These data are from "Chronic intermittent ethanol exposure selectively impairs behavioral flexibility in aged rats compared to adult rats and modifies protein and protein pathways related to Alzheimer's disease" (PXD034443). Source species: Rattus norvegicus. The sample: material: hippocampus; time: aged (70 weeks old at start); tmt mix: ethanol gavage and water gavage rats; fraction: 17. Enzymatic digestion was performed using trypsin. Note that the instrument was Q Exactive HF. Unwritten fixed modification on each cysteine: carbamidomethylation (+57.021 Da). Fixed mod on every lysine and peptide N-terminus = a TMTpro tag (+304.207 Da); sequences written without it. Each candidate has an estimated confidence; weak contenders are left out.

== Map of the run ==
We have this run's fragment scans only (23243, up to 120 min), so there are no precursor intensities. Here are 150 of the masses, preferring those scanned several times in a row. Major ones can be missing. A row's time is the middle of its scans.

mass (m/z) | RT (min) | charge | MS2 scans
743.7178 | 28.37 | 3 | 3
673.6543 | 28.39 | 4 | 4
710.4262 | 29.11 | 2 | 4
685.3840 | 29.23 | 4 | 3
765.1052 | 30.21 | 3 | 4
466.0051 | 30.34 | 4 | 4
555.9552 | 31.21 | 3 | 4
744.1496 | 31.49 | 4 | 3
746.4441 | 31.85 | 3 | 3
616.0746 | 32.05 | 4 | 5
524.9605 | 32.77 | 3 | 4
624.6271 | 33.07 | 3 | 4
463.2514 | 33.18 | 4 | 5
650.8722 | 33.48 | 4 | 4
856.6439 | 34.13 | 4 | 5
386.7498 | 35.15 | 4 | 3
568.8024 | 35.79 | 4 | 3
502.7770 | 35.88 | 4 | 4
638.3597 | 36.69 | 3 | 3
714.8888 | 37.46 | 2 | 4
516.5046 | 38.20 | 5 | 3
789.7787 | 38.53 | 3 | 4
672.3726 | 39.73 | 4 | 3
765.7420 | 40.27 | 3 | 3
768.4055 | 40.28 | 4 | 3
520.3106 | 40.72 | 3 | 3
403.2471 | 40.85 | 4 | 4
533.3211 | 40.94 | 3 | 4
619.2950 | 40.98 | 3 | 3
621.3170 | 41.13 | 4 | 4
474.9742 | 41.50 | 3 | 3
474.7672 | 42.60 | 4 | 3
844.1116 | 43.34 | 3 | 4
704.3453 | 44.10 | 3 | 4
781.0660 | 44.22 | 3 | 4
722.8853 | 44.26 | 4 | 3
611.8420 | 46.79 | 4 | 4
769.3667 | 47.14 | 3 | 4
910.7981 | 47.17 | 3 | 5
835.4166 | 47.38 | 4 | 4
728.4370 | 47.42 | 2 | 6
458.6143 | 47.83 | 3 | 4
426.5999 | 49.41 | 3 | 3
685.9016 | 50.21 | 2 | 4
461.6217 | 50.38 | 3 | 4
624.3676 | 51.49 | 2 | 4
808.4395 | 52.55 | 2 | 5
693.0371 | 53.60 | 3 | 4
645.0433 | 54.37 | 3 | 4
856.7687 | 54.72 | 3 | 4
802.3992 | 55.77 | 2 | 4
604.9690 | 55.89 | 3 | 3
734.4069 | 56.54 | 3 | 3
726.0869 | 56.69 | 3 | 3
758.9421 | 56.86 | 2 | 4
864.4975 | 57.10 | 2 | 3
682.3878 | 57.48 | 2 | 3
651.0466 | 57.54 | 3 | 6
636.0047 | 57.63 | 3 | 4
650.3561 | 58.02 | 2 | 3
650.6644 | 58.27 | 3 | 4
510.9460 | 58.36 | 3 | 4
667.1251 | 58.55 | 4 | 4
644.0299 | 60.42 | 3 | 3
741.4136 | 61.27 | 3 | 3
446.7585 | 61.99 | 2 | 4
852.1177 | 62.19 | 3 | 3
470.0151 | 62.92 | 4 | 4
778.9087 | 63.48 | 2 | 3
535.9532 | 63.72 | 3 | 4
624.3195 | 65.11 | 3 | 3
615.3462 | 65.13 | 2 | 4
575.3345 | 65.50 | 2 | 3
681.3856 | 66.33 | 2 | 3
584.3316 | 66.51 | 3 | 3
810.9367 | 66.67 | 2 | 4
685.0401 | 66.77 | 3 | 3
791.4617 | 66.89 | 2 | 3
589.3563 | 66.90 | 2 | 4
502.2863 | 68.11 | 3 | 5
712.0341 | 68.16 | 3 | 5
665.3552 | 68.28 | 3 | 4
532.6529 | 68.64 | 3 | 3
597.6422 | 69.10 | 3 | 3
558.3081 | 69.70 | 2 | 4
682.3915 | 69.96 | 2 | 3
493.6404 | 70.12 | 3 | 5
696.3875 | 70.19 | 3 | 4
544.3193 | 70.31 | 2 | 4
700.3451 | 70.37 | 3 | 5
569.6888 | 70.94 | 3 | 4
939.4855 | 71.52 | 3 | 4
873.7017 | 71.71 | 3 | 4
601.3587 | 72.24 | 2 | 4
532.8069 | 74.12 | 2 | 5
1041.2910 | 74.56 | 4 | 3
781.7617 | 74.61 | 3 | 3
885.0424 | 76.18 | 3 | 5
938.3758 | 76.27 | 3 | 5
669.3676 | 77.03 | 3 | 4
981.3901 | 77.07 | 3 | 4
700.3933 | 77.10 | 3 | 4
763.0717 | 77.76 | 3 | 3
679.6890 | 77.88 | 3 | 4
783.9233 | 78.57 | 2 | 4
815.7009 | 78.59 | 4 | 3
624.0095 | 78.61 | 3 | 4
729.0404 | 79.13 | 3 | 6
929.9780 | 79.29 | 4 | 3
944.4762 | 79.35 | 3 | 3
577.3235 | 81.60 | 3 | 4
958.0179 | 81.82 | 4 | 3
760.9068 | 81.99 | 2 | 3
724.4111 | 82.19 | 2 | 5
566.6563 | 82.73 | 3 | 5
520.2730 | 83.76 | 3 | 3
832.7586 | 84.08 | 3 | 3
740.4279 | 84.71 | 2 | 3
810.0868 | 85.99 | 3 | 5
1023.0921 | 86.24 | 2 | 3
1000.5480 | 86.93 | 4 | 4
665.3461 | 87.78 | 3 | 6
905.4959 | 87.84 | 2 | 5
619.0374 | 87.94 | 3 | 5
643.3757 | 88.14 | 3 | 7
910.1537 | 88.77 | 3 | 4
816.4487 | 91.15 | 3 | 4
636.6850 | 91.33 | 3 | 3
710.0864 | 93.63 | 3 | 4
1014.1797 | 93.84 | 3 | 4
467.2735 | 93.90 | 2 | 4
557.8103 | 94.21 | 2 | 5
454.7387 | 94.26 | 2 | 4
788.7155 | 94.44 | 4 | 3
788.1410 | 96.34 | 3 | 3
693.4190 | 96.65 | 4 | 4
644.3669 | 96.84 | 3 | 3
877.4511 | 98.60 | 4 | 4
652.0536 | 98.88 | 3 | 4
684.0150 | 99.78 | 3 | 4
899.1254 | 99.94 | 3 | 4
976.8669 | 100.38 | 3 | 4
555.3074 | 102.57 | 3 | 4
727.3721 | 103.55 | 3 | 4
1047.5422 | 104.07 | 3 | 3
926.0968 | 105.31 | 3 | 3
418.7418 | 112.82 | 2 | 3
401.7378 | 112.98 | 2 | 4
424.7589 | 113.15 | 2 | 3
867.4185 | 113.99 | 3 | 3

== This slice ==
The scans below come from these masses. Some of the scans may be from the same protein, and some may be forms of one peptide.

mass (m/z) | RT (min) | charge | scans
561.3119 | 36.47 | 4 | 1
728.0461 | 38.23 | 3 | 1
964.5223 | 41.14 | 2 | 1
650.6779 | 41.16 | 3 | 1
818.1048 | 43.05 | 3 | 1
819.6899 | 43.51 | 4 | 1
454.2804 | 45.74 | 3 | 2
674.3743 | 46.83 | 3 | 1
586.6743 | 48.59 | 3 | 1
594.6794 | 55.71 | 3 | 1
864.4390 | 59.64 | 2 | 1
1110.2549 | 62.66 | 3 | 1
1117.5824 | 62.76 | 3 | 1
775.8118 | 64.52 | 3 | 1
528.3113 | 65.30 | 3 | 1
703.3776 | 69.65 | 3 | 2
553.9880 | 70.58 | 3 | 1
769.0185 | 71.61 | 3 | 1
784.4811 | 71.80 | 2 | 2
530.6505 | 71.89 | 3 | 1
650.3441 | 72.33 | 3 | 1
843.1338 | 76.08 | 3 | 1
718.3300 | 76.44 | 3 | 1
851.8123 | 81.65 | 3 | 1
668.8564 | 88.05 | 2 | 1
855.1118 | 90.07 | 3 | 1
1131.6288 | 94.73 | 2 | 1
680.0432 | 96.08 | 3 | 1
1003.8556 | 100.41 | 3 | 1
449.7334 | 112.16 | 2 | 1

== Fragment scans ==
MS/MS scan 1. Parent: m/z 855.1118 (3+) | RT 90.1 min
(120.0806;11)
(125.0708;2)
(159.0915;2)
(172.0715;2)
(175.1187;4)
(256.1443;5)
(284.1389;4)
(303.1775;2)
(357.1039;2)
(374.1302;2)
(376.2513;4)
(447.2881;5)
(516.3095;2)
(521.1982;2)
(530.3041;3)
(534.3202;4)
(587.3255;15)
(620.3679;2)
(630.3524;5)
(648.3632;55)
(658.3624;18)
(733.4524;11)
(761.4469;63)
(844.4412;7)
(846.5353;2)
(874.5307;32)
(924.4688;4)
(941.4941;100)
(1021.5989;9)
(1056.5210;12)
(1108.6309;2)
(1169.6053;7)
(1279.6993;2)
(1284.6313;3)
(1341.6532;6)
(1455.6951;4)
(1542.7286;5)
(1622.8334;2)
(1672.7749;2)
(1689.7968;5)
Fragment assignments: 175.12 is y1, 303.18 is y2, 530.30 is y5, 587.33 is y6, 658.36 is y7, 844.44 is y8, 941.49 is y9, 1056.52 is y10, 1169.61 is y11, 1284.63 is y12, 1341.65 is y13, 1455.70 is y14, 1542.73 is y15, 1689.80 is y16, 376.25 is b1, 447.29 is b2, 534.32 is b3, 648.36 is b4, 761.45 is b5, 874.53 is b6, 1021.60 is b7, 1108.63 is b8, 1279.70 is b10, 1622.83 is b13, 924.47 is y9-NH3, 1672.77 is y16-NH3, 516.31 is b3-H2O, 630.35 is b4-H2O, 620.37 is a4, 733.45 is a5, 846.54 is a6, 172.07 is NG internal, 256.14 is PW-CO internal, 284.14 is PW internal, 374.13 is SNGD internal, 120.08 is imm(F), 159.09 is imm(W)
Top hit: AASNIIFSNGDLDPWAGGGIQR, confident

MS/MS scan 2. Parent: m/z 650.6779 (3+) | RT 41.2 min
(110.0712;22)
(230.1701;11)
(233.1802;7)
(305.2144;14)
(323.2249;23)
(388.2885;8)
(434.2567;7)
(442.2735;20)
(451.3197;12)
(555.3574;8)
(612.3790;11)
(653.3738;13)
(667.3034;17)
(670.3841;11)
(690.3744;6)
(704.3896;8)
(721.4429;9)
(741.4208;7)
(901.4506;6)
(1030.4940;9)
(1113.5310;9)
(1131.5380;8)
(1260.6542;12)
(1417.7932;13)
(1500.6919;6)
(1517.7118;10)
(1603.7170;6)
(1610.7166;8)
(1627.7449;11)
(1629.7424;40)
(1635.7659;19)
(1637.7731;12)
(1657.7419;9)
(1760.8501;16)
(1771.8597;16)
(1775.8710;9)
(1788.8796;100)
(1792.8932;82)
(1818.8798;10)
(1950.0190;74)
Fragment assignments: 451.32 is y1, 1260.65 is y8, 434.26 is b1, 690.37 is b3, 1950.02 is p, 305.21 is whole tag
Top hit: EQQPYEGNINK + a sodium ion in place of a proton (+21.982 Da) (site open), doubtful

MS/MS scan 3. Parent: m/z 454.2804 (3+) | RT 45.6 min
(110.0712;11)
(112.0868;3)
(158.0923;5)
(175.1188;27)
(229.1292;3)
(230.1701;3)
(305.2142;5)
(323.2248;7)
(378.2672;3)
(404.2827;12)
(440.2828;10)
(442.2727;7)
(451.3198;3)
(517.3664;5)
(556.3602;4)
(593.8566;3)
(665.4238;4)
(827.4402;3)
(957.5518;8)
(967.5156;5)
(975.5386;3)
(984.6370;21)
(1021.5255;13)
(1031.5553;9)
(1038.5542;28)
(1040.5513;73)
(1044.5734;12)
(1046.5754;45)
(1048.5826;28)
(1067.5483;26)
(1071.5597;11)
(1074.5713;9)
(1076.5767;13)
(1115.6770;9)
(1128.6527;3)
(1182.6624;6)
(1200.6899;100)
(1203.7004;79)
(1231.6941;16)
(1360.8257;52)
Fragment assignments: none made
Top hit: not identified

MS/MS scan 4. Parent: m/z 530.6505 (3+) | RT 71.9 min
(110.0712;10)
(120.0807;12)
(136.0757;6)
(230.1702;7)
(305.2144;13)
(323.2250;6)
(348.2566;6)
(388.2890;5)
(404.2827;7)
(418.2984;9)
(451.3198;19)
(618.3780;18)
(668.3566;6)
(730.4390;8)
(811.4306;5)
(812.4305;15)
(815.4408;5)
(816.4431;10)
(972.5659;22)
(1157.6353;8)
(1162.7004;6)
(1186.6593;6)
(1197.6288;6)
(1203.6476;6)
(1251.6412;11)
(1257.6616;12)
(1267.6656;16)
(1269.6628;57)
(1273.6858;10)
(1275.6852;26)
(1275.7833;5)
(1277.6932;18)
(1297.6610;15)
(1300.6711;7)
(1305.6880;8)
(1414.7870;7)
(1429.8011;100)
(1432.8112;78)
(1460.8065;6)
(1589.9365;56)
Fragment assignments: none made
Top hit: unknown

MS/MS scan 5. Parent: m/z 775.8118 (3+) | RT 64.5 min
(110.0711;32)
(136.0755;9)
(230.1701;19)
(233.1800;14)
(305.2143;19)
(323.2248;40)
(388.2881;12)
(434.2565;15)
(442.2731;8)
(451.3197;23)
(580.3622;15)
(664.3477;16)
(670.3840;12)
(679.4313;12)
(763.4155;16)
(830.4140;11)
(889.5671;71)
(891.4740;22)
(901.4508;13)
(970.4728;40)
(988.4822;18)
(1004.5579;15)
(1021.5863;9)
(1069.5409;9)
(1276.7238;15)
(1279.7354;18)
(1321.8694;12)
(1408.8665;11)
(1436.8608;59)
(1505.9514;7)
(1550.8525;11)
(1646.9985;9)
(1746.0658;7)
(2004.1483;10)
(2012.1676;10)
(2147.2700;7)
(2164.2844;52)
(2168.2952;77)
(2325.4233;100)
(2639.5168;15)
Fragment assignments: 451.32 is y1, 580.36 is y2, 679.43 is y3, 889.57 is y5, 1321.87 is y6, 434.26 is b1, 664.35 is b3, 763.42 is b4, 891.47 is b5, 1004.56 is b6, 1436.86 is b7, 1647.00 is b9, 1746.07 is b10, 1408.87 is a7, 2325.42 is p, 305.21 is whole tag
Top hit: ETEVQLKPLVEK, confident

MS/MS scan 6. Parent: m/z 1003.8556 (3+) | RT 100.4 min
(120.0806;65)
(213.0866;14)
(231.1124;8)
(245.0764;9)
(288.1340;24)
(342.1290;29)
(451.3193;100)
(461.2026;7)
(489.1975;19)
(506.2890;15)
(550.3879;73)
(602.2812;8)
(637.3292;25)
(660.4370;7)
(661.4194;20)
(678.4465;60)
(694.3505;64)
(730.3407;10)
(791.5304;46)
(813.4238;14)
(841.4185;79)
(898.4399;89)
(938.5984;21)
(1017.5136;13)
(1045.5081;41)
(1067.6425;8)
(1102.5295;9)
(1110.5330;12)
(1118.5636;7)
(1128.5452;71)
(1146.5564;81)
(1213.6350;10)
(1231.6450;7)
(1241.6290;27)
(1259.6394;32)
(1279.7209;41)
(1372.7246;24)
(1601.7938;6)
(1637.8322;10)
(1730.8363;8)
Fragment assignments: 451.32 is y1, 550.39 is y2, 678.45 is y3, 791.53 is y4, 938.60 is y5, 1067.64 is y6, 1279.72 is y8, 1637.83 is y12, 506.29 is b2, 637.33 is b3, 694.35 is b4, 841.42 is b5, 898.44 is b6, 1045.51 is b7, 1146.56 is b8, 1259.64 is b9, 1372.72 is b10, 1601.79 is b13, 1730.84 is b14, 660.44 is y3-H2O, 661.42 is y3-NH3, 1128.55 is b8-H2O, 1241.63 is b9-H2O, 813.42 is a5, 1017.51 is a7, 1118.56 is a8, 1231.65 is a9, 213.09 is PD internal, 245.08 is DE internal, 342.13 is DEP internal, 489.20 is PDEF internal, 602.28 is PDEFL internal, 730.34 is PDEFLQ internal, 120.08 is imm(F)
Top hit: SNMGFGFTIIGGDEPDEFLQVK, confident

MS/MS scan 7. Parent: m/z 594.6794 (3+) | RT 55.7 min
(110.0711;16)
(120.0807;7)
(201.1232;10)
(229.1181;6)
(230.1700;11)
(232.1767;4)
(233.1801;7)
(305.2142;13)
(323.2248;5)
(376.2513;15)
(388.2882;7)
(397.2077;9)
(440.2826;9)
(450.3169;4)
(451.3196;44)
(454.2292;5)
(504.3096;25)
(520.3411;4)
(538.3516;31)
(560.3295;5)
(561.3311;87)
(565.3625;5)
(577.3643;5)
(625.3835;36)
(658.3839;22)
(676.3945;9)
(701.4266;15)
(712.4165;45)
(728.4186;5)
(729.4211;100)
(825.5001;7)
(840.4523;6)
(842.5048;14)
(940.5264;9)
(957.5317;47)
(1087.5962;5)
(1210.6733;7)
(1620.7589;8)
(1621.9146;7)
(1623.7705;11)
Fragment assignments: 451.32 is y1, 538.35 is y2, 625.38 is y3, 712.42 is y4, 825.50 is y5, 940.53 is y6, 376.25 is b1, 504.31 is b2, 561.33 is b3, 658.38 is b4, 729.42 is b5, 842.50 is b6, 957.53 is b7, 520.34 is y2-H2O, 701.43 is a5, 201.12 is LS internal, 229.12 is ID internal, 397.21 is PAID internal, 305.21 is whole tag
Top hit: AQGPAIDLSSSK, confident

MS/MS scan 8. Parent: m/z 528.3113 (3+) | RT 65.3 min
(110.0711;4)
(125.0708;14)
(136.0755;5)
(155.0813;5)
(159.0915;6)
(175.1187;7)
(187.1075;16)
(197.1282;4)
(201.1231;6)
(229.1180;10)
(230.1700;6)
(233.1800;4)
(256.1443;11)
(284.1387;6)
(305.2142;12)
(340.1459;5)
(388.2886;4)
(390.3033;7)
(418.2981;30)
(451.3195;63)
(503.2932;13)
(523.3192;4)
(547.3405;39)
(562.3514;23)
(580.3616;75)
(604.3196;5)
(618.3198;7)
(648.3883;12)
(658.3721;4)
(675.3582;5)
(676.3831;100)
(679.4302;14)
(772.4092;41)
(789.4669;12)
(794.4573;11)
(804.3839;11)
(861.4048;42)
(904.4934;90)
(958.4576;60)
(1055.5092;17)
Fragment assignments: 451.32 is y1, 580.36 is y2, 679.43 is y3, 794.46 is y4, 418.30 is b1, 547.34 is b2, 676.38 is b3, 789.47 is b4, 904.49 is b5, 562.35 is y2-H2O, 658.37 is b3-H2O, 390.30 is a1, 648.39 is a3, 201.12 is LD-CO internal, 229.12 is LD internal, 305.21 is whole tag
Top hit: IEELDVEK, confident

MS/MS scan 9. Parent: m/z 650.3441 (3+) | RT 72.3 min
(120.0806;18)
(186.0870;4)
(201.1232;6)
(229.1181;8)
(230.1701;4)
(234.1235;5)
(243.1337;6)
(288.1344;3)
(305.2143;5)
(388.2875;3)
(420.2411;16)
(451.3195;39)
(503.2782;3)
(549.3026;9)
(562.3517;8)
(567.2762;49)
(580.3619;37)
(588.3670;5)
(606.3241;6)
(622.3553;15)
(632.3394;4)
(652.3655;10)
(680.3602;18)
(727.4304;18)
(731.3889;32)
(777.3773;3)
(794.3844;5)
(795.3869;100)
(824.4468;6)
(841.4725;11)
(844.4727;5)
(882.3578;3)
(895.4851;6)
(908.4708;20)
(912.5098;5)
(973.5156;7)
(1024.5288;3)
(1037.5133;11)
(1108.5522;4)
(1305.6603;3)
Fragment assignments: 451.32 is y1, 580.36 is y2, 727.43 is y3, 841.47 is y4, 912.51 is y5, 420.24 is b1, 567.28 is b2, 680.36 is b3, 795.39 is b4, 908.47 is b5, 1037.51 is b6, 1108.55 is b7, 562.35 is y2-H2O, 824.45 is y4-NH3, 895.49 is y5-NH3, 1024.53 is y6-NH3, 503.28 is b2-CH4SO, 731.39 is b4-CH4SO, 777.38 is b4-H2O, 844.47 is b5-CH4SO, 973.52 is b6-CH4SO, 1305.66 is b9-CH4SO, 652.37 is a3, 186.09 is AN internal, 201.12 is ID-CO internal, 229.12 is ID internal, 243.13 is LE internal, 120.08 is imm(F), 305.21 is whole tag
Top hit: DM[Oxidation]IDLEANFEK, confident

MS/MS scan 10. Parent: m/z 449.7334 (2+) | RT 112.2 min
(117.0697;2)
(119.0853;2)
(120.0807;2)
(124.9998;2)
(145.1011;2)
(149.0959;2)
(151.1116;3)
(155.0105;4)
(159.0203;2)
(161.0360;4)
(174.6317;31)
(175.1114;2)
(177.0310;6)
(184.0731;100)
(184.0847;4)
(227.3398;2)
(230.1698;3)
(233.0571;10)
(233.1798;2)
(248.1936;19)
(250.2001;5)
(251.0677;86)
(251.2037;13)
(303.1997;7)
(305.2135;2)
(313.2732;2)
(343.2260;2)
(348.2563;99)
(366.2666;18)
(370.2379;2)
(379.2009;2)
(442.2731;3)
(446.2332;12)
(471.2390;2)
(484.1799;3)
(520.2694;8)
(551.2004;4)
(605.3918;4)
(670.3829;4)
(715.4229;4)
Fragment assignments: none made
Top hit: unassigned

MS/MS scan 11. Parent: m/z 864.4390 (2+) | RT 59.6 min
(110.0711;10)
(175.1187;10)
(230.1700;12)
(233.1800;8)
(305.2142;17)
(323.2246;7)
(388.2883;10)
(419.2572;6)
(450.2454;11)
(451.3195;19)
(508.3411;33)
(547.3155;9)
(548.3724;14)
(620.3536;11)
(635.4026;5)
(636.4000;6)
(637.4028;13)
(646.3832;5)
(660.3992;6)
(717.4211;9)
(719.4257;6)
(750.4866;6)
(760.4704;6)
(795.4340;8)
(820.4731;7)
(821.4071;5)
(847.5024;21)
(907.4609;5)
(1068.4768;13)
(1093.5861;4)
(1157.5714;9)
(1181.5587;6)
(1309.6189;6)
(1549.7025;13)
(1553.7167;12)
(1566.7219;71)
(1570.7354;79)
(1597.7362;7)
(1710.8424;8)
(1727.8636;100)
Fragment assignments: 175.12 is y1, 450.25 is y4, 821.41 is y7, 1068.48 is y9, 1181.56 is y10, 1309.62 is y11, 419.26 is b1, 547.32 is b2, 660.40 is b3, 907.46 is b5, 1727.86 is p, 305.21 is whole tag
Top hit: NQISCIEEGAFR, fairly confident

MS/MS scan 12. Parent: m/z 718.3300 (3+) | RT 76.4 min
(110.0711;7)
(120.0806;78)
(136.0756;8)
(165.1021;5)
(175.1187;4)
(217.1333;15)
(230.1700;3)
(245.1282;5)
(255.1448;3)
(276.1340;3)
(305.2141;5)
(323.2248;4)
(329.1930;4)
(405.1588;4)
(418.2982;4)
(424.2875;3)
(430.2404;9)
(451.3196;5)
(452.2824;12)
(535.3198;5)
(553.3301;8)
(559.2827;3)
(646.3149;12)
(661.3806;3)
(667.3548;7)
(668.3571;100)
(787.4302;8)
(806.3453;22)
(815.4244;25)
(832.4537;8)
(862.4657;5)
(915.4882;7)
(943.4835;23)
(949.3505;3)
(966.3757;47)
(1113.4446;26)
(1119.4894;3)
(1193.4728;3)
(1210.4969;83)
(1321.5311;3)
Fragment assignments: 175.12 is y1, 329.19 is y3, 165.10 is y3^2+, 430.24 is y4, 559.28 is y5, 646.31 is y6, 806.35 is y7, 966.38 is y8, 1113.44 is y9, 1210.50 is y10, 452.28 is b1, 553.33 is b2, 668.36 is b3, 815.42 is b4, 943.48 is b5, 255.14 is y2-NH3, 949.35 is y8-NH3, 1193.47 is y10-NH3, 1321.53 is y11-NH3, 535.32 is b2-H2O, 424.29 is a1, 787.43 is a4, 915.49 is a5, 217.13 is PF-CO internal, 245.13 is PF internal, 276.13 is FQ internal, 405.16 is PFC internal, 120.08 is imm(F), 305.21 is whole tag
Top hit: FTDFQPFCCSETGPR, confident

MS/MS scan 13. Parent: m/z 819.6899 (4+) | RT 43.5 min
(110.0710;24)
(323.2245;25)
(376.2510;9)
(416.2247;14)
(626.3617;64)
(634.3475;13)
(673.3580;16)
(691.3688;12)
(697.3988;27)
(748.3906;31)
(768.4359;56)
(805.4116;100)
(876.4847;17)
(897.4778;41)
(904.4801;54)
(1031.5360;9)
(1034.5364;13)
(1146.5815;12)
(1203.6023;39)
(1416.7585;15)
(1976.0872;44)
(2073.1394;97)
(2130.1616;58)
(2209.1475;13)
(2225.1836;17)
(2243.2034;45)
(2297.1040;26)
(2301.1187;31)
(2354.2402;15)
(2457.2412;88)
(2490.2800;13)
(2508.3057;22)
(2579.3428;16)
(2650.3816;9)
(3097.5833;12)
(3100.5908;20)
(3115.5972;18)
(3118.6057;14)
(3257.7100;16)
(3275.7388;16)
Fragment assignments: 2073.14 is y17, 691.37 is b4, 673.36 is b4-H2O, 110.07 is imm(H)
Top hit: QNGSLASQISSAEGRAAVKGNHSLER, doubtful; NTIALDFHLSQSALYWTDVVEDK at M+2, doubtful
The evidence is split between these peptides.

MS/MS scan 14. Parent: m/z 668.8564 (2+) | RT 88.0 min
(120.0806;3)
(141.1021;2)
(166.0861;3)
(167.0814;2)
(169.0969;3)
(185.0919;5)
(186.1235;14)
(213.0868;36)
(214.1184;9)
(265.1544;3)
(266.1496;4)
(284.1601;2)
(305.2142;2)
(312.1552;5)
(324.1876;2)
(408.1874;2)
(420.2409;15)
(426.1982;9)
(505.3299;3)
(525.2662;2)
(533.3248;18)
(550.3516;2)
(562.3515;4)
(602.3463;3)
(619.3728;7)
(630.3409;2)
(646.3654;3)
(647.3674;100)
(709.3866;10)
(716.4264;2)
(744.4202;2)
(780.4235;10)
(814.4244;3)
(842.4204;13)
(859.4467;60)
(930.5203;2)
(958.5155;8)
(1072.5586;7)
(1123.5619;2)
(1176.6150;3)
Fragment assignments: 166.09 is y1, 265.15 is y2, 420.24 is b1, 533.32 is b2, 647.37 is b3, 744.42 is b4, 859.45 is b5, 958.52 is b6, 1072.56 is b7, 630.34 is b3-NH3, 842.42 is b5-NH3, 505.33 is a2, 619.37 is a3, 716.43 is a4, 930.52 is a6, 185.09 is PD-CO internal, 186.12 is VN-CO internal, 213.09 is PD internal, 214.12 is VN internal, 312.16 is PDV internal, 426.20 is NPDV internal, 525.27 is PDVNV internal, 120.08 is imm(F), 305.21 is whole tag
Top hit: DLNPDVNVF, confident

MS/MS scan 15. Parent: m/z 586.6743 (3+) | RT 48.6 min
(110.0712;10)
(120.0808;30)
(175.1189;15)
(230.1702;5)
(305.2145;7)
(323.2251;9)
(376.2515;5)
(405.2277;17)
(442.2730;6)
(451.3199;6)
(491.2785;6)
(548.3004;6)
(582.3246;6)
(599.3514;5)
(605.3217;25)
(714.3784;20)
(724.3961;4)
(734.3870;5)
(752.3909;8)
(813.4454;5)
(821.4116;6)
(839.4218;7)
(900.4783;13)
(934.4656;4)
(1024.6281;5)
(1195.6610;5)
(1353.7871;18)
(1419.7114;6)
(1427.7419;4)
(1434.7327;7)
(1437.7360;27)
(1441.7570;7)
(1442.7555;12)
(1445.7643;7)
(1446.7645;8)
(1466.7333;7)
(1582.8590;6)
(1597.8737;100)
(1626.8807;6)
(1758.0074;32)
Fragment assignments: 175.12 is y1, 405.23 is y3, 734.39 is y6, 934.47 is y8, 1024.63 is b4, 1353.79 is b7, 1758.01 is p, 305.21 is whole tag
Top hit: SKAEITDMVR, fairly confident

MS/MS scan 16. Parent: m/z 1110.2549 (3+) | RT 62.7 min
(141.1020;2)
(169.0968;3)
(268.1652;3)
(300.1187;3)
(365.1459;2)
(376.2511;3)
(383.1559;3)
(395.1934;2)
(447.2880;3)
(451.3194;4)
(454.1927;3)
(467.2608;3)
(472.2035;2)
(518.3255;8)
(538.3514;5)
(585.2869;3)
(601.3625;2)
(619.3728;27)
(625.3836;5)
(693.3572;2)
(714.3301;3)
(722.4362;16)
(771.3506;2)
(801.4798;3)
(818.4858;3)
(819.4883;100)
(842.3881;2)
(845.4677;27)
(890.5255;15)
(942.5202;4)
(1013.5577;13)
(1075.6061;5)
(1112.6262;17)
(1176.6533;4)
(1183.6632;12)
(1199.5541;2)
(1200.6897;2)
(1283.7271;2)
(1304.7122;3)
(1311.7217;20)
Fragment assignments: 451.32 is y1, 538.35 is y2, 625.38 is y3, 722.44 is y4, 819.49 is y5, 890.53 is y6, 1075.61 is y8, 1176.65 is y9, 1304.71 is y11, 376.25 is b1, 447.29 is b2, 518.33 is b3, 619.37 is b4, 845.47 is b6, 942.52 is b7, 1013.56 is b8, 1112.63 is b9, 1183.66 is b10, 1311.72 is b11, 801.48 is y5-H2O, 601.36 is b4-H2O, 1283.73 is a11, 141.10 is PA-CO internal, 169.10 is PA internal, 268.17 is PAV internal, 300.12 is PDS internal, 395.19 is PEPA internal, 467.26 is PAVAQ internal, 472.20 is PDSTA internal, 585.29 is PDSTAL internal
Top hit: AAATPEPAVAQPDSTALEGATGQAPPSSK, confident

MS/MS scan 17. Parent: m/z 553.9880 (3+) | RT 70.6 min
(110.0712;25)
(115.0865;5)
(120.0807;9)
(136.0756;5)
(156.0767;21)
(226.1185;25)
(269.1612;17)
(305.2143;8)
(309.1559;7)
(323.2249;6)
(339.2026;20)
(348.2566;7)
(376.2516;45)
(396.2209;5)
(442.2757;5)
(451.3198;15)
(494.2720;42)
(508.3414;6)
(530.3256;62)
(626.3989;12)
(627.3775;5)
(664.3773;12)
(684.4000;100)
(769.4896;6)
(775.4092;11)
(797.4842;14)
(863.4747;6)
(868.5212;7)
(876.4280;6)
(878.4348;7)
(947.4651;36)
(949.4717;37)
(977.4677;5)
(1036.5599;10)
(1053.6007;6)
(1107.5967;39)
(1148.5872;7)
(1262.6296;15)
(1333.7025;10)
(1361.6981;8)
Fragment assignments: 156.08 is y1, 269.16 is y2, 494.27 is y4, 664.38 is y6, 863.47 is y8, 376.25 is b1, 530.33 is b3, 627.38 is b4, 684.40 is b5, 797.48 is b6, 868.52 is b7, 1053.60 is b9, 775.41 is y7-NH3, 348.26 is a1, 769.49 is a6, 226.12 is PQ internal, 309.16 is PGPG internal, 339.20 is LPQ internal, 396.22 is QGLP internal, 110.07 is imm(H), 305.21 is whole tag
Top hit: APGPGLAQGLPQLH, confident

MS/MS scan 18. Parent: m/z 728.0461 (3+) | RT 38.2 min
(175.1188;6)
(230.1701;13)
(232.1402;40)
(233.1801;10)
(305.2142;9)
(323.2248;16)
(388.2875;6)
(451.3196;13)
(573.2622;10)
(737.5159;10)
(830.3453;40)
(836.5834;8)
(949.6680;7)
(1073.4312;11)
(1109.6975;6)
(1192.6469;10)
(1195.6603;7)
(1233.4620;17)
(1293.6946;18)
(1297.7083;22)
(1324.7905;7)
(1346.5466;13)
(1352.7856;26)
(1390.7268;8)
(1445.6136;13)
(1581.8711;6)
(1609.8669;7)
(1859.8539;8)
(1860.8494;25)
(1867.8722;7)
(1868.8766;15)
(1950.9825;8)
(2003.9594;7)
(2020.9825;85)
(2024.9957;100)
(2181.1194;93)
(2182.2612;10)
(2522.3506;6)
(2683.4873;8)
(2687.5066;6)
Fragment assignments: 175.12 is y1, 232.14 is y2, 573.26 is y5, 830.35 is y7, 1073.43 is y10, 1233.46 is y11, 1346.55 is y12, 1445.61 is y13, 737.52 is b1, 836.58 is b2, 949.67 is b3, 1109.70 is b4, 1352.79 is b7, 1609.87 is b9, 1950.98 is b12, 1324.79 is a7, 1581.87 is a9, 305.21 is whole tag
Top hit: KVLCGGEPCPEN[Deamidated]GR, confident

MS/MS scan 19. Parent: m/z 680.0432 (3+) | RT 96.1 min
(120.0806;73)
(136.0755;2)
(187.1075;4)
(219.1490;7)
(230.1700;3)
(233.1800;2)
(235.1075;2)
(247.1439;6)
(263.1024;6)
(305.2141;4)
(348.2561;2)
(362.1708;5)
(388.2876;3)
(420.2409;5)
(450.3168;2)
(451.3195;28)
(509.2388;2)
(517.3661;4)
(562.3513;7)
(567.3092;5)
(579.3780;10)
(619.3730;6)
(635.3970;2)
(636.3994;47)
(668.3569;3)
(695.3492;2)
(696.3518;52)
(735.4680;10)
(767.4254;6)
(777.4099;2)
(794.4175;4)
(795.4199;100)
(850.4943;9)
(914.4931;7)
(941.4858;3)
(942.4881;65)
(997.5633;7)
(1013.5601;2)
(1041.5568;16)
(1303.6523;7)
Fragment assignments: 451.32 is y1, 579.38 is y2, 636.40 is y3, 735.47 is y4, 850.49 is y5, 997.56 is y6, 420.24 is b1, 567.31 is b2, 696.35 is b3, 795.42 is b4, 942.49 is b5, 1041.56 is b6, 1303.65 is b8, 562.35 is y2-NH3, 619.37 is y3-NH3, 777.41 is b4-H2O, 668.36 is a3, 767.43 is a4, 914.49 is a5, 1013.56 is a6, 219.15 is VF-CO internal, 235.11 is FD-CO internal, 247.14 is VF internal, 263.10 is FD internal, 362.17 is VFD internal, 509.24 is FVFD internal, 120.08 is imm(F), 305.21 is whole tag
Top hit: DFEVFVFDVGQK, confident

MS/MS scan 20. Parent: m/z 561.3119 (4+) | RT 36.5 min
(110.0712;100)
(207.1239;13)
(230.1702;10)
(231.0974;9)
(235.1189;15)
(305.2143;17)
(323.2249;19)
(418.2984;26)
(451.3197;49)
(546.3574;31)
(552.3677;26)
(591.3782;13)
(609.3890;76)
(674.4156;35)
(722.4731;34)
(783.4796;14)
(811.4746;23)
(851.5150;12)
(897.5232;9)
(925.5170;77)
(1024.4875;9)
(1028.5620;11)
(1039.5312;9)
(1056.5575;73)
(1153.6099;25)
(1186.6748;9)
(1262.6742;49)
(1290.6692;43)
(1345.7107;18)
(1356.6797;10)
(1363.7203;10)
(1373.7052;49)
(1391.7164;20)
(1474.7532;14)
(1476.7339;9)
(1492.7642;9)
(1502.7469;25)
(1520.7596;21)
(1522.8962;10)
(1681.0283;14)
Fragment assignments: 451.32 is y1, 552.37 is y2, 609.39 is y3, 722.47 is y4, 851.52 is y5, 1186.67 is y8, 418.30 is b1, 546.36 is b2, 674.42 is b3, 811.47 is b4, 925.52 is b5, 1056.56 is b6, 1153.61 is b7, 1290.67 is b8, 1391.72 is b9, 1520.76 is b10, 591.38 is y3-H2O, 1039.53 is b6-NH3, 1373.71 is b9-H2O, 1502.75 is b10-H2O, 783.48 is a4, 897.52 is a5, 1028.56 is a6, 1262.67 is a8, 1363.72 is a9, 1492.76 is a10, 207.12 is PH-CO internal, 231.10 is TE internal, 235.12 is PH internal, 110.07 is imm(H), 305.21 is whole tag
Top hit: LQQHNMPHTELGTK, confident

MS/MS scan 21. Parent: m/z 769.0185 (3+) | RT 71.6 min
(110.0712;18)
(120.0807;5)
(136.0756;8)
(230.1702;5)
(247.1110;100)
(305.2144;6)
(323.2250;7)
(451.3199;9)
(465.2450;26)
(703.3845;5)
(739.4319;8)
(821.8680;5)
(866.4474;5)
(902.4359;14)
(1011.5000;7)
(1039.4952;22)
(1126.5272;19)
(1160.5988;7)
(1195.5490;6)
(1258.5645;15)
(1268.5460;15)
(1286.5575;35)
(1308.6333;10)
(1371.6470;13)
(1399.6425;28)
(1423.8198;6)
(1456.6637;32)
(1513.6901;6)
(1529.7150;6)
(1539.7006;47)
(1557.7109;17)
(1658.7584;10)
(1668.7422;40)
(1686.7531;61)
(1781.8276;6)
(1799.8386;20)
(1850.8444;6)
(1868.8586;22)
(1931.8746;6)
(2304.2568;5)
Fragment assignments: 247.11 is y2, 465.25 is b1, 902.44 is b5, 1039.50 is b6, 1126.53 is b7, 1286.56 is b8, 1399.64 is b9, 1456.66 is b10, 1557.71 is b11, 1686.75 is b12, 1799.84 is b13, 1268.55 is b8-H2O, 1539.70 is b11-H2O, 1668.74 is b12-H2O, 1781.83 is b13-H2O, 1011.50 is a6, 1258.56 is a8, 1371.65 is a9, 1529.72 is a11, 1658.76 is a12, 110.07 is imm(H), 305.21 is whole tag
Top hit: CPPNEHSCLGTELCVPM, confident

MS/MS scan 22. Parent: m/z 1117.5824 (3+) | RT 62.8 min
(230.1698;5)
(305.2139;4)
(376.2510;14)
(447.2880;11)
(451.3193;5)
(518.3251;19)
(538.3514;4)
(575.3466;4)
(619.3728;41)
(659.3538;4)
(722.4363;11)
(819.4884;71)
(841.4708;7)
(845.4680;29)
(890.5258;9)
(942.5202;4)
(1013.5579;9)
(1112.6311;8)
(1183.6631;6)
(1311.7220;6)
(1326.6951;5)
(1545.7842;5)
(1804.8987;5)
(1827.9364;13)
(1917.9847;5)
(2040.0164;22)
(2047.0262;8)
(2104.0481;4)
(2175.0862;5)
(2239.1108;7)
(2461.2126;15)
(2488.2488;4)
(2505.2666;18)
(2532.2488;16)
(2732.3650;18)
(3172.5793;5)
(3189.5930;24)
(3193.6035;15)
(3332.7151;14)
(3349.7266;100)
Fragment assignments: none made
Top hit: not identified

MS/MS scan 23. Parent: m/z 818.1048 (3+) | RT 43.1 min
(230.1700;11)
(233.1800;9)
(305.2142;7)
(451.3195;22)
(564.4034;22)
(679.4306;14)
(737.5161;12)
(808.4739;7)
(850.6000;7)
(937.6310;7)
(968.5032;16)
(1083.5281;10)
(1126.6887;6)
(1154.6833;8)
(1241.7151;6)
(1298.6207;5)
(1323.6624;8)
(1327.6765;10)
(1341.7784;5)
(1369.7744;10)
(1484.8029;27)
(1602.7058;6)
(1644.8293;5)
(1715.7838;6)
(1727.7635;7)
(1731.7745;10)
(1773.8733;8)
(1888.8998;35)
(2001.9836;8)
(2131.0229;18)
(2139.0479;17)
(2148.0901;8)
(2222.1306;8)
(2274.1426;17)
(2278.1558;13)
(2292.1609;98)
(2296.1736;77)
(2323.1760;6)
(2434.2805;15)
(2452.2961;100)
Fragment assignments: 451.32 is y1, 564.40 is y2, 679.43 is y3, 808.47 is y4, 968.50 is y5, 1083.53 is y6, 1298.62 is y8, 1602.71 is y11, 1715.78 is y12, 737.52 is b1, 850.60 is b2, 937.63 is b3, 1154.68 is b5, 1241.72 is b6, 1369.77 is b7, 1484.80 is b8, 1644.83 is b9, 1773.87 is b10, 1888.90 is b11, 2001.98 is b12, 1126.69 is a5, 1341.78 is a7, 2452.30 is p, 305.21 is whole tag
Top hit: KLSGCSQDCEDLK, confident

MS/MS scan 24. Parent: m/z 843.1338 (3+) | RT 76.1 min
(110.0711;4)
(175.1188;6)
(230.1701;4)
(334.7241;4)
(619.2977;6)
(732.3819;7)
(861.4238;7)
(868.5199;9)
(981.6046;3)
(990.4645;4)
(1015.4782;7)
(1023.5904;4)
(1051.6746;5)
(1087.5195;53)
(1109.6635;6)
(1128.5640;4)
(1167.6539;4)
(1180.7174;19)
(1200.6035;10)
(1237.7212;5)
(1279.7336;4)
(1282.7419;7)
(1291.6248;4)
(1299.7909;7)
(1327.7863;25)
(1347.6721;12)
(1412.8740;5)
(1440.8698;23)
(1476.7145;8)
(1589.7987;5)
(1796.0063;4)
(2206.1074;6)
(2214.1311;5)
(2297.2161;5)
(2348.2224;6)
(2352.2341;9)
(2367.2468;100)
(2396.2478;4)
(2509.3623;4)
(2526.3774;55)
Fragment assignments: 175.12 is y1, 619.30 is y5, 732.38 is y6, 861.42 is y7, 990.46 is y8, 1087.52 is y9, 1200.60 is y10, 1347.67 is y11, 1476.71 is y12, 1589.80 is y13, 1051.67 is b4, 1180.72 is b5, 1327.79 is b6, 1440.87 is b7, 1796.01 is b10, 1299.79 is a6, 1412.87 is a7
Top hit: SNKLEFLPEEIGQMQR, confident

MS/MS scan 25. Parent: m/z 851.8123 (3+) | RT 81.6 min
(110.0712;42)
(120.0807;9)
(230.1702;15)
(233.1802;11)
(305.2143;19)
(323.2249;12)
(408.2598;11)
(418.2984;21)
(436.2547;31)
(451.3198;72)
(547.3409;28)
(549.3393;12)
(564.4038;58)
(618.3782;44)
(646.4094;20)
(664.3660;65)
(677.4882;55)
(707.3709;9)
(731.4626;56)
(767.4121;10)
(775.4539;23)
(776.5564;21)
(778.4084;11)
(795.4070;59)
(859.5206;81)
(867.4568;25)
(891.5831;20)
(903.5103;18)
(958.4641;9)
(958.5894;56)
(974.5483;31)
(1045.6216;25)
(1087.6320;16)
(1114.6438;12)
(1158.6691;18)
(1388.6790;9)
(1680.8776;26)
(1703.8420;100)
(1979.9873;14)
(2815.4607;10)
Fragment assignments: 451.32 is y1, 564.40 is y2, 677.49 is y3, 776.56 is y4, 891.58 is y5, 418.30 is b1, 547.34 is b2, 618.38 is b3, 731.46 is b4, 859.52 is b5, 958.59 is b6, 1045.62 is b7, 1114.64 is b8-H2O, 305.21 is whole tag
Top hit: IEALQVSSCQNQDVLLK, confident

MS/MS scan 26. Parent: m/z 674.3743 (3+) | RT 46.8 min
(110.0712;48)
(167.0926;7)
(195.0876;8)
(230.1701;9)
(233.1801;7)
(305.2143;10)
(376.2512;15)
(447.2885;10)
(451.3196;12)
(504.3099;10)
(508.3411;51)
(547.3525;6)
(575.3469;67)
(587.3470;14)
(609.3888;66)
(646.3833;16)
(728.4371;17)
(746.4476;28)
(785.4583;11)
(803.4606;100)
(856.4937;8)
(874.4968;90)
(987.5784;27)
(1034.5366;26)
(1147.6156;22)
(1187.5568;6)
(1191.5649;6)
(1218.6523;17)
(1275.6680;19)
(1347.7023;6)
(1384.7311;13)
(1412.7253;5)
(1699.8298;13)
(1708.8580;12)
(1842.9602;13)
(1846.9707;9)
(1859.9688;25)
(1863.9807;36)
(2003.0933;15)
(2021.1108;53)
Fragment assignments: 451.32 is y1, 508.34 is y2, 609.39 is y3, 746.45 is y4, 1034.54 is y7, 1347.70 is y10, 376.25 is b1, 447.29 is b2, 504.31 is b3, 575.35 is b4, 803.46 is b6, 874.50 is b7, 987.58 is b8, 1147.62 is b9, 1218.65 is b10, 1275.67 is b11, 1412.73 is b12, 728.44 is y4-H2O, 547.35 is a4, 1384.73 is a12, 2021.11 is p, 167.09 is GH-CO internal, 195.09 is GH internal, 110.07 is imm(H), 305.21 is whole tag
Top hit: AAGAVEALCAGHTGK, confident

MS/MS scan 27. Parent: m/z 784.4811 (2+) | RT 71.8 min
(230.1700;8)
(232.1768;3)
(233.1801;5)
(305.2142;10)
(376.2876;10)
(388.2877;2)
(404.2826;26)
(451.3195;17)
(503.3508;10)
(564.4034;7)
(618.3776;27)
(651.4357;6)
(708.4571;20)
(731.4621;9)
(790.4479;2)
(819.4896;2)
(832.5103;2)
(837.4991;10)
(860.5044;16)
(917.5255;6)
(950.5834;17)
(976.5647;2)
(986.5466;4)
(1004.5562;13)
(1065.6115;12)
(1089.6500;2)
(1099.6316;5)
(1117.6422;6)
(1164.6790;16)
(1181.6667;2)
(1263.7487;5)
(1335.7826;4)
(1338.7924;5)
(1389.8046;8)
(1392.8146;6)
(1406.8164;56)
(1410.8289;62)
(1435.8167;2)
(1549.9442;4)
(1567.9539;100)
Fragment assignments: 451.32 is y1, 564.40 is y2, 651.44 is y3, 708.46 is y4, 837.50 is y5, 950.58 is y6, 1065.61 is y7, 1164.68 is y8, 404.28 is b1, 503.35 is b2, 618.38 is b3, 731.46 is b4, 860.50 is b5, 917.53 is b6, 1004.56 is b7, 1117.64 is b8, 819.49 is y5-H2O, 986.55 is b7-H2O, 1099.63 is b8-H2O, 376.29 is a1, 832.51 is a5, 976.56 is a7, 1089.65 is a8, 1567.95 is p, 305.21 is whole tag
Top hit: VVDLEGSLK, confident

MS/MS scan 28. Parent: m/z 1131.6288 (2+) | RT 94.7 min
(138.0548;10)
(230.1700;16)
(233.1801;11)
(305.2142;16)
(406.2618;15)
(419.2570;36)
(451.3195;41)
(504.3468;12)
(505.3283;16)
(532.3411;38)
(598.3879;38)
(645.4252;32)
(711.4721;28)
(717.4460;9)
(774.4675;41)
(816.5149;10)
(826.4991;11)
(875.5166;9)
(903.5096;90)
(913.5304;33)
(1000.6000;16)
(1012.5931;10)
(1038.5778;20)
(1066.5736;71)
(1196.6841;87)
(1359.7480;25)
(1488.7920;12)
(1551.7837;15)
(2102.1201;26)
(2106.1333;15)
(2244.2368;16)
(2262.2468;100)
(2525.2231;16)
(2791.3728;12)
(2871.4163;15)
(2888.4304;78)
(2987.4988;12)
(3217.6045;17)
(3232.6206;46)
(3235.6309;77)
Fragment assignments: 451.32 is y1, 598.39 is y2, 711.47 is y3, 826.50 is y4, 913.53 is y5, 1012.59 is y6, 1196.68 is y8, 1359.75 is y9, 1488.79 is y10, 419.26 is b1, 532.34 is b2, 645.43 is b3, 774.47 is b4, 903.51 is b5, 1066.57 is b6, 1551.78 is b11, 504.35 is a2, 875.52 is a5, 1038.58 is a6, 2262.25 is p, 305.21 is whole tag
Top hit: NILEEYPSVSDIFK, confident

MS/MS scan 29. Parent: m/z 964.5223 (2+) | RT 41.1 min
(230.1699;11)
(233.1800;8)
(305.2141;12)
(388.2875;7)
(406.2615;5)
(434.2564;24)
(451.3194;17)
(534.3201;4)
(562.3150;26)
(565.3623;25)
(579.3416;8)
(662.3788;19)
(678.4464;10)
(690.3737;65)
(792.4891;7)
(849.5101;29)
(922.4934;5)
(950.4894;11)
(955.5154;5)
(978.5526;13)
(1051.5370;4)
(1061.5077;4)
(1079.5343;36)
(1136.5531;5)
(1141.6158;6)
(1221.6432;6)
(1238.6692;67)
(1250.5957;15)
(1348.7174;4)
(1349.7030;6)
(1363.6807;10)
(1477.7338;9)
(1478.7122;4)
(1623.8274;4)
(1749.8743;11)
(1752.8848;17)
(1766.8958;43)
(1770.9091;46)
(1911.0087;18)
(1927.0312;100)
Fragment assignments: 451.32 is y1, 565.36 is y2, 678.45 is y3, 792.49 is y4, 849.51 is y5, 978.55 is y6, 1141.62 is y7, 1238.67 is y8, 434.26 is b1, 562.32 is b2, 690.37 is b3, 950.49 is b5, 1079.53 is b6, 1136.55 is b7, 1250.60 is b8, 1363.68 is b9, 1477.73 is b10, 1221.64 is y8-NH3, 1348.72 is y9-H2O, 1349.70 is y9-NH3, 406.26 is a1, 534.32 is a2, 662.38 is a3, 922.49 is a5, 1051.54 is a6, 955.52 is p-H2O^2+, 305.21 is whole tag
Top hit: EQQPYEGNINK, confident

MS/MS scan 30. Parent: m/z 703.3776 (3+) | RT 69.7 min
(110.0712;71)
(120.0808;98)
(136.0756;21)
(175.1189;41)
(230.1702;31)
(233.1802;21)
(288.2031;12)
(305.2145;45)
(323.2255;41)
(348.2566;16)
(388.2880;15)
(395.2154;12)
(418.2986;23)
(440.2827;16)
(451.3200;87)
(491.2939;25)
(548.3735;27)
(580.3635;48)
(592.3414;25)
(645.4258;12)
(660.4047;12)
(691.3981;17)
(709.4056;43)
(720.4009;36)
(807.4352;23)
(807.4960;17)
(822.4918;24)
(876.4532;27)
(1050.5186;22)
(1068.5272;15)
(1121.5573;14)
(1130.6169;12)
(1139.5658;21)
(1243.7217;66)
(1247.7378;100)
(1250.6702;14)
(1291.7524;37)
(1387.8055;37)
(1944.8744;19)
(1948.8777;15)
Fragment assignments: 451.32 is y1, 580.36 is y2, 709.41 is y3, 822.49 is y4, 491.29 is b1, 592.34 is b2, 720.40 is b3, 807.44 is b4, 1068.53 is b7, 1139.57 is b8, 691.40 is y3-H2O, 876.45 is b5-H2O, 1050.52 is b7-H2O, 1121.56 is b8-H2O, 120.08 is imm(F), 305.21 is whole tag
Top hit: WTQSSSSAFLEEK, confident

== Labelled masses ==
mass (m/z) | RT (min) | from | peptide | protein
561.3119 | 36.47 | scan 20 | LQQHNMPHTELGTK | Magi2
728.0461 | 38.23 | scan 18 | KVLCGGEPCPEN[Deamidated]GR | Magi2
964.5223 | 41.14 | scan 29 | EQQPYEGNINK | Lrrc7
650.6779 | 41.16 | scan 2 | EQQPYEGNINK, carrying a sodium ion in place of a proton (+21.982 Da) at an undetermined site (only a guess) | Lrrc7, if the peptide is right
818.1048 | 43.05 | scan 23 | KLSGCSQDCEDLK | Lrp1
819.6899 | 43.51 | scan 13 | QNGSLASQISSAEGRAAVKGNHSLER (only a guess) | -
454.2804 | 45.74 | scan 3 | unassigned | -
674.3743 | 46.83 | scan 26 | AAGAVEALCAGHTGK | Ppp6r2
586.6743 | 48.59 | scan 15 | SKAEITDMVR | Inpp5b
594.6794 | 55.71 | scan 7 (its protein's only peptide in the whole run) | AQGPAIDLSSSK | Fmnl2 (rests on one peptide)
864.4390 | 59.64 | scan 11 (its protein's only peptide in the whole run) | NQISCIEEGAFR | Slit1 (rests on one peptide)
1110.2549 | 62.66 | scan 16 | AAATPEPAVAQPDSTALEGATGQAPPSSK | Camkv
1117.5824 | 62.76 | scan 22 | unassigned | -
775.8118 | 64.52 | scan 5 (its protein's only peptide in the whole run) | ETEVQLKPLVEK | Jakmip1 (rests on one peptide)
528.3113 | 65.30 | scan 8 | IEELDVEK | Inpp5b
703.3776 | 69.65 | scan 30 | WTQSSSSAFLEEK | Sacs
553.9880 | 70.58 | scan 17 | APGPGLAQGLPQLH | Lrrc47
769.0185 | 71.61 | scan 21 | CPPNEHSCLGTELCVPM | Lrp1
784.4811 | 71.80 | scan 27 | VVDLEGSLK | Lrrc47
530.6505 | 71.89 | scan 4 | unassigned | -
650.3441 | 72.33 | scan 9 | DM[Oxidation]IDLEANFEK | Atp6v0a1
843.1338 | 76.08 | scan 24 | SNKLEFLPEEIGQMQR | Lrrc7
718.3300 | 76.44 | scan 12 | FTDFQPFCCSETGPR | Ppp6r2
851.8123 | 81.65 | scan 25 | IEALQVSSCQNQDVLLK | Sacs
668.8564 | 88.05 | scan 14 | DLNPDVNVF | Atp6v0a1
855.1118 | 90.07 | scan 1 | AASNIIFSNGDLDPWAGGGIQR | Dpp7
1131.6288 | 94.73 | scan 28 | NILEEYPSVSDIFK | Sacs
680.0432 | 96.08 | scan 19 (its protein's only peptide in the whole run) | DFEVFVFDVGQK | Ctbs (rests on one peptide)
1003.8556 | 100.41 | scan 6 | SNMGFGFTIIGGDEPDEFLQVK | Magi2
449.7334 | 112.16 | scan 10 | unassigned | -

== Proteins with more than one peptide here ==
- Scans 6, 18 and 20: 3 peptides of Membrane-associated guanylate kinase, WW and PDZ domain-containing protein 2 (Magi2, O88382). These scans cover residues 387-400, 432-453 and 861-874 of its 1277 residues.
- Scans 8 and 15: 2 peptides of Type II inositol 1,4,5-trisphosphate 5-phosphatase (Inpp5b, D4A2N2). These scans cover residues 297-306 and 535-542 of its 996 residues.
- Scans 9 and 14: 2 peptides of V-type proton ATPase 116 kDa subunit a 1 (Atp6v0a1, P25286). These scans cover residues 39-47 and 93-103 of its 838 residues.
- Scans 12 and 26: 2 peptides of Protein phosphatase 6, regulatory subunit 2 (Ppp6r2, A0A0G2JV49). These scans cover residues 755-769 and 830-844 of its 949 residues.
- Scans 17 and 27: 2 peptides of Leucine rich repeat containing 47 (Lrrc47, F1LT49). These scans cover residues 87-100 and 573-581 of its 601 residues.
- Scans 21 and 23: 2 peptides of Prolow-density lipoprotein receptor-related protein 1 (Lrp1, G3V928). These scans cover residues 73-89 and 2949-2961 of its 4545 residues.
- Scans 24 and 29: 2 peptides of Leucine-rich repeat-containing protein 7 (Lrrc7, P70587). These scans cover residues 354-369 and 1345-1355 of its 1490 residues. Scan 2 may belong here too.
- Scans 25, 28 and 30: 3 peptides of Sacsin (Sacs, D4A1D3). These scans cover residues 1120-1136, 1476-1489 and 3454-3466 of its 4590 residues.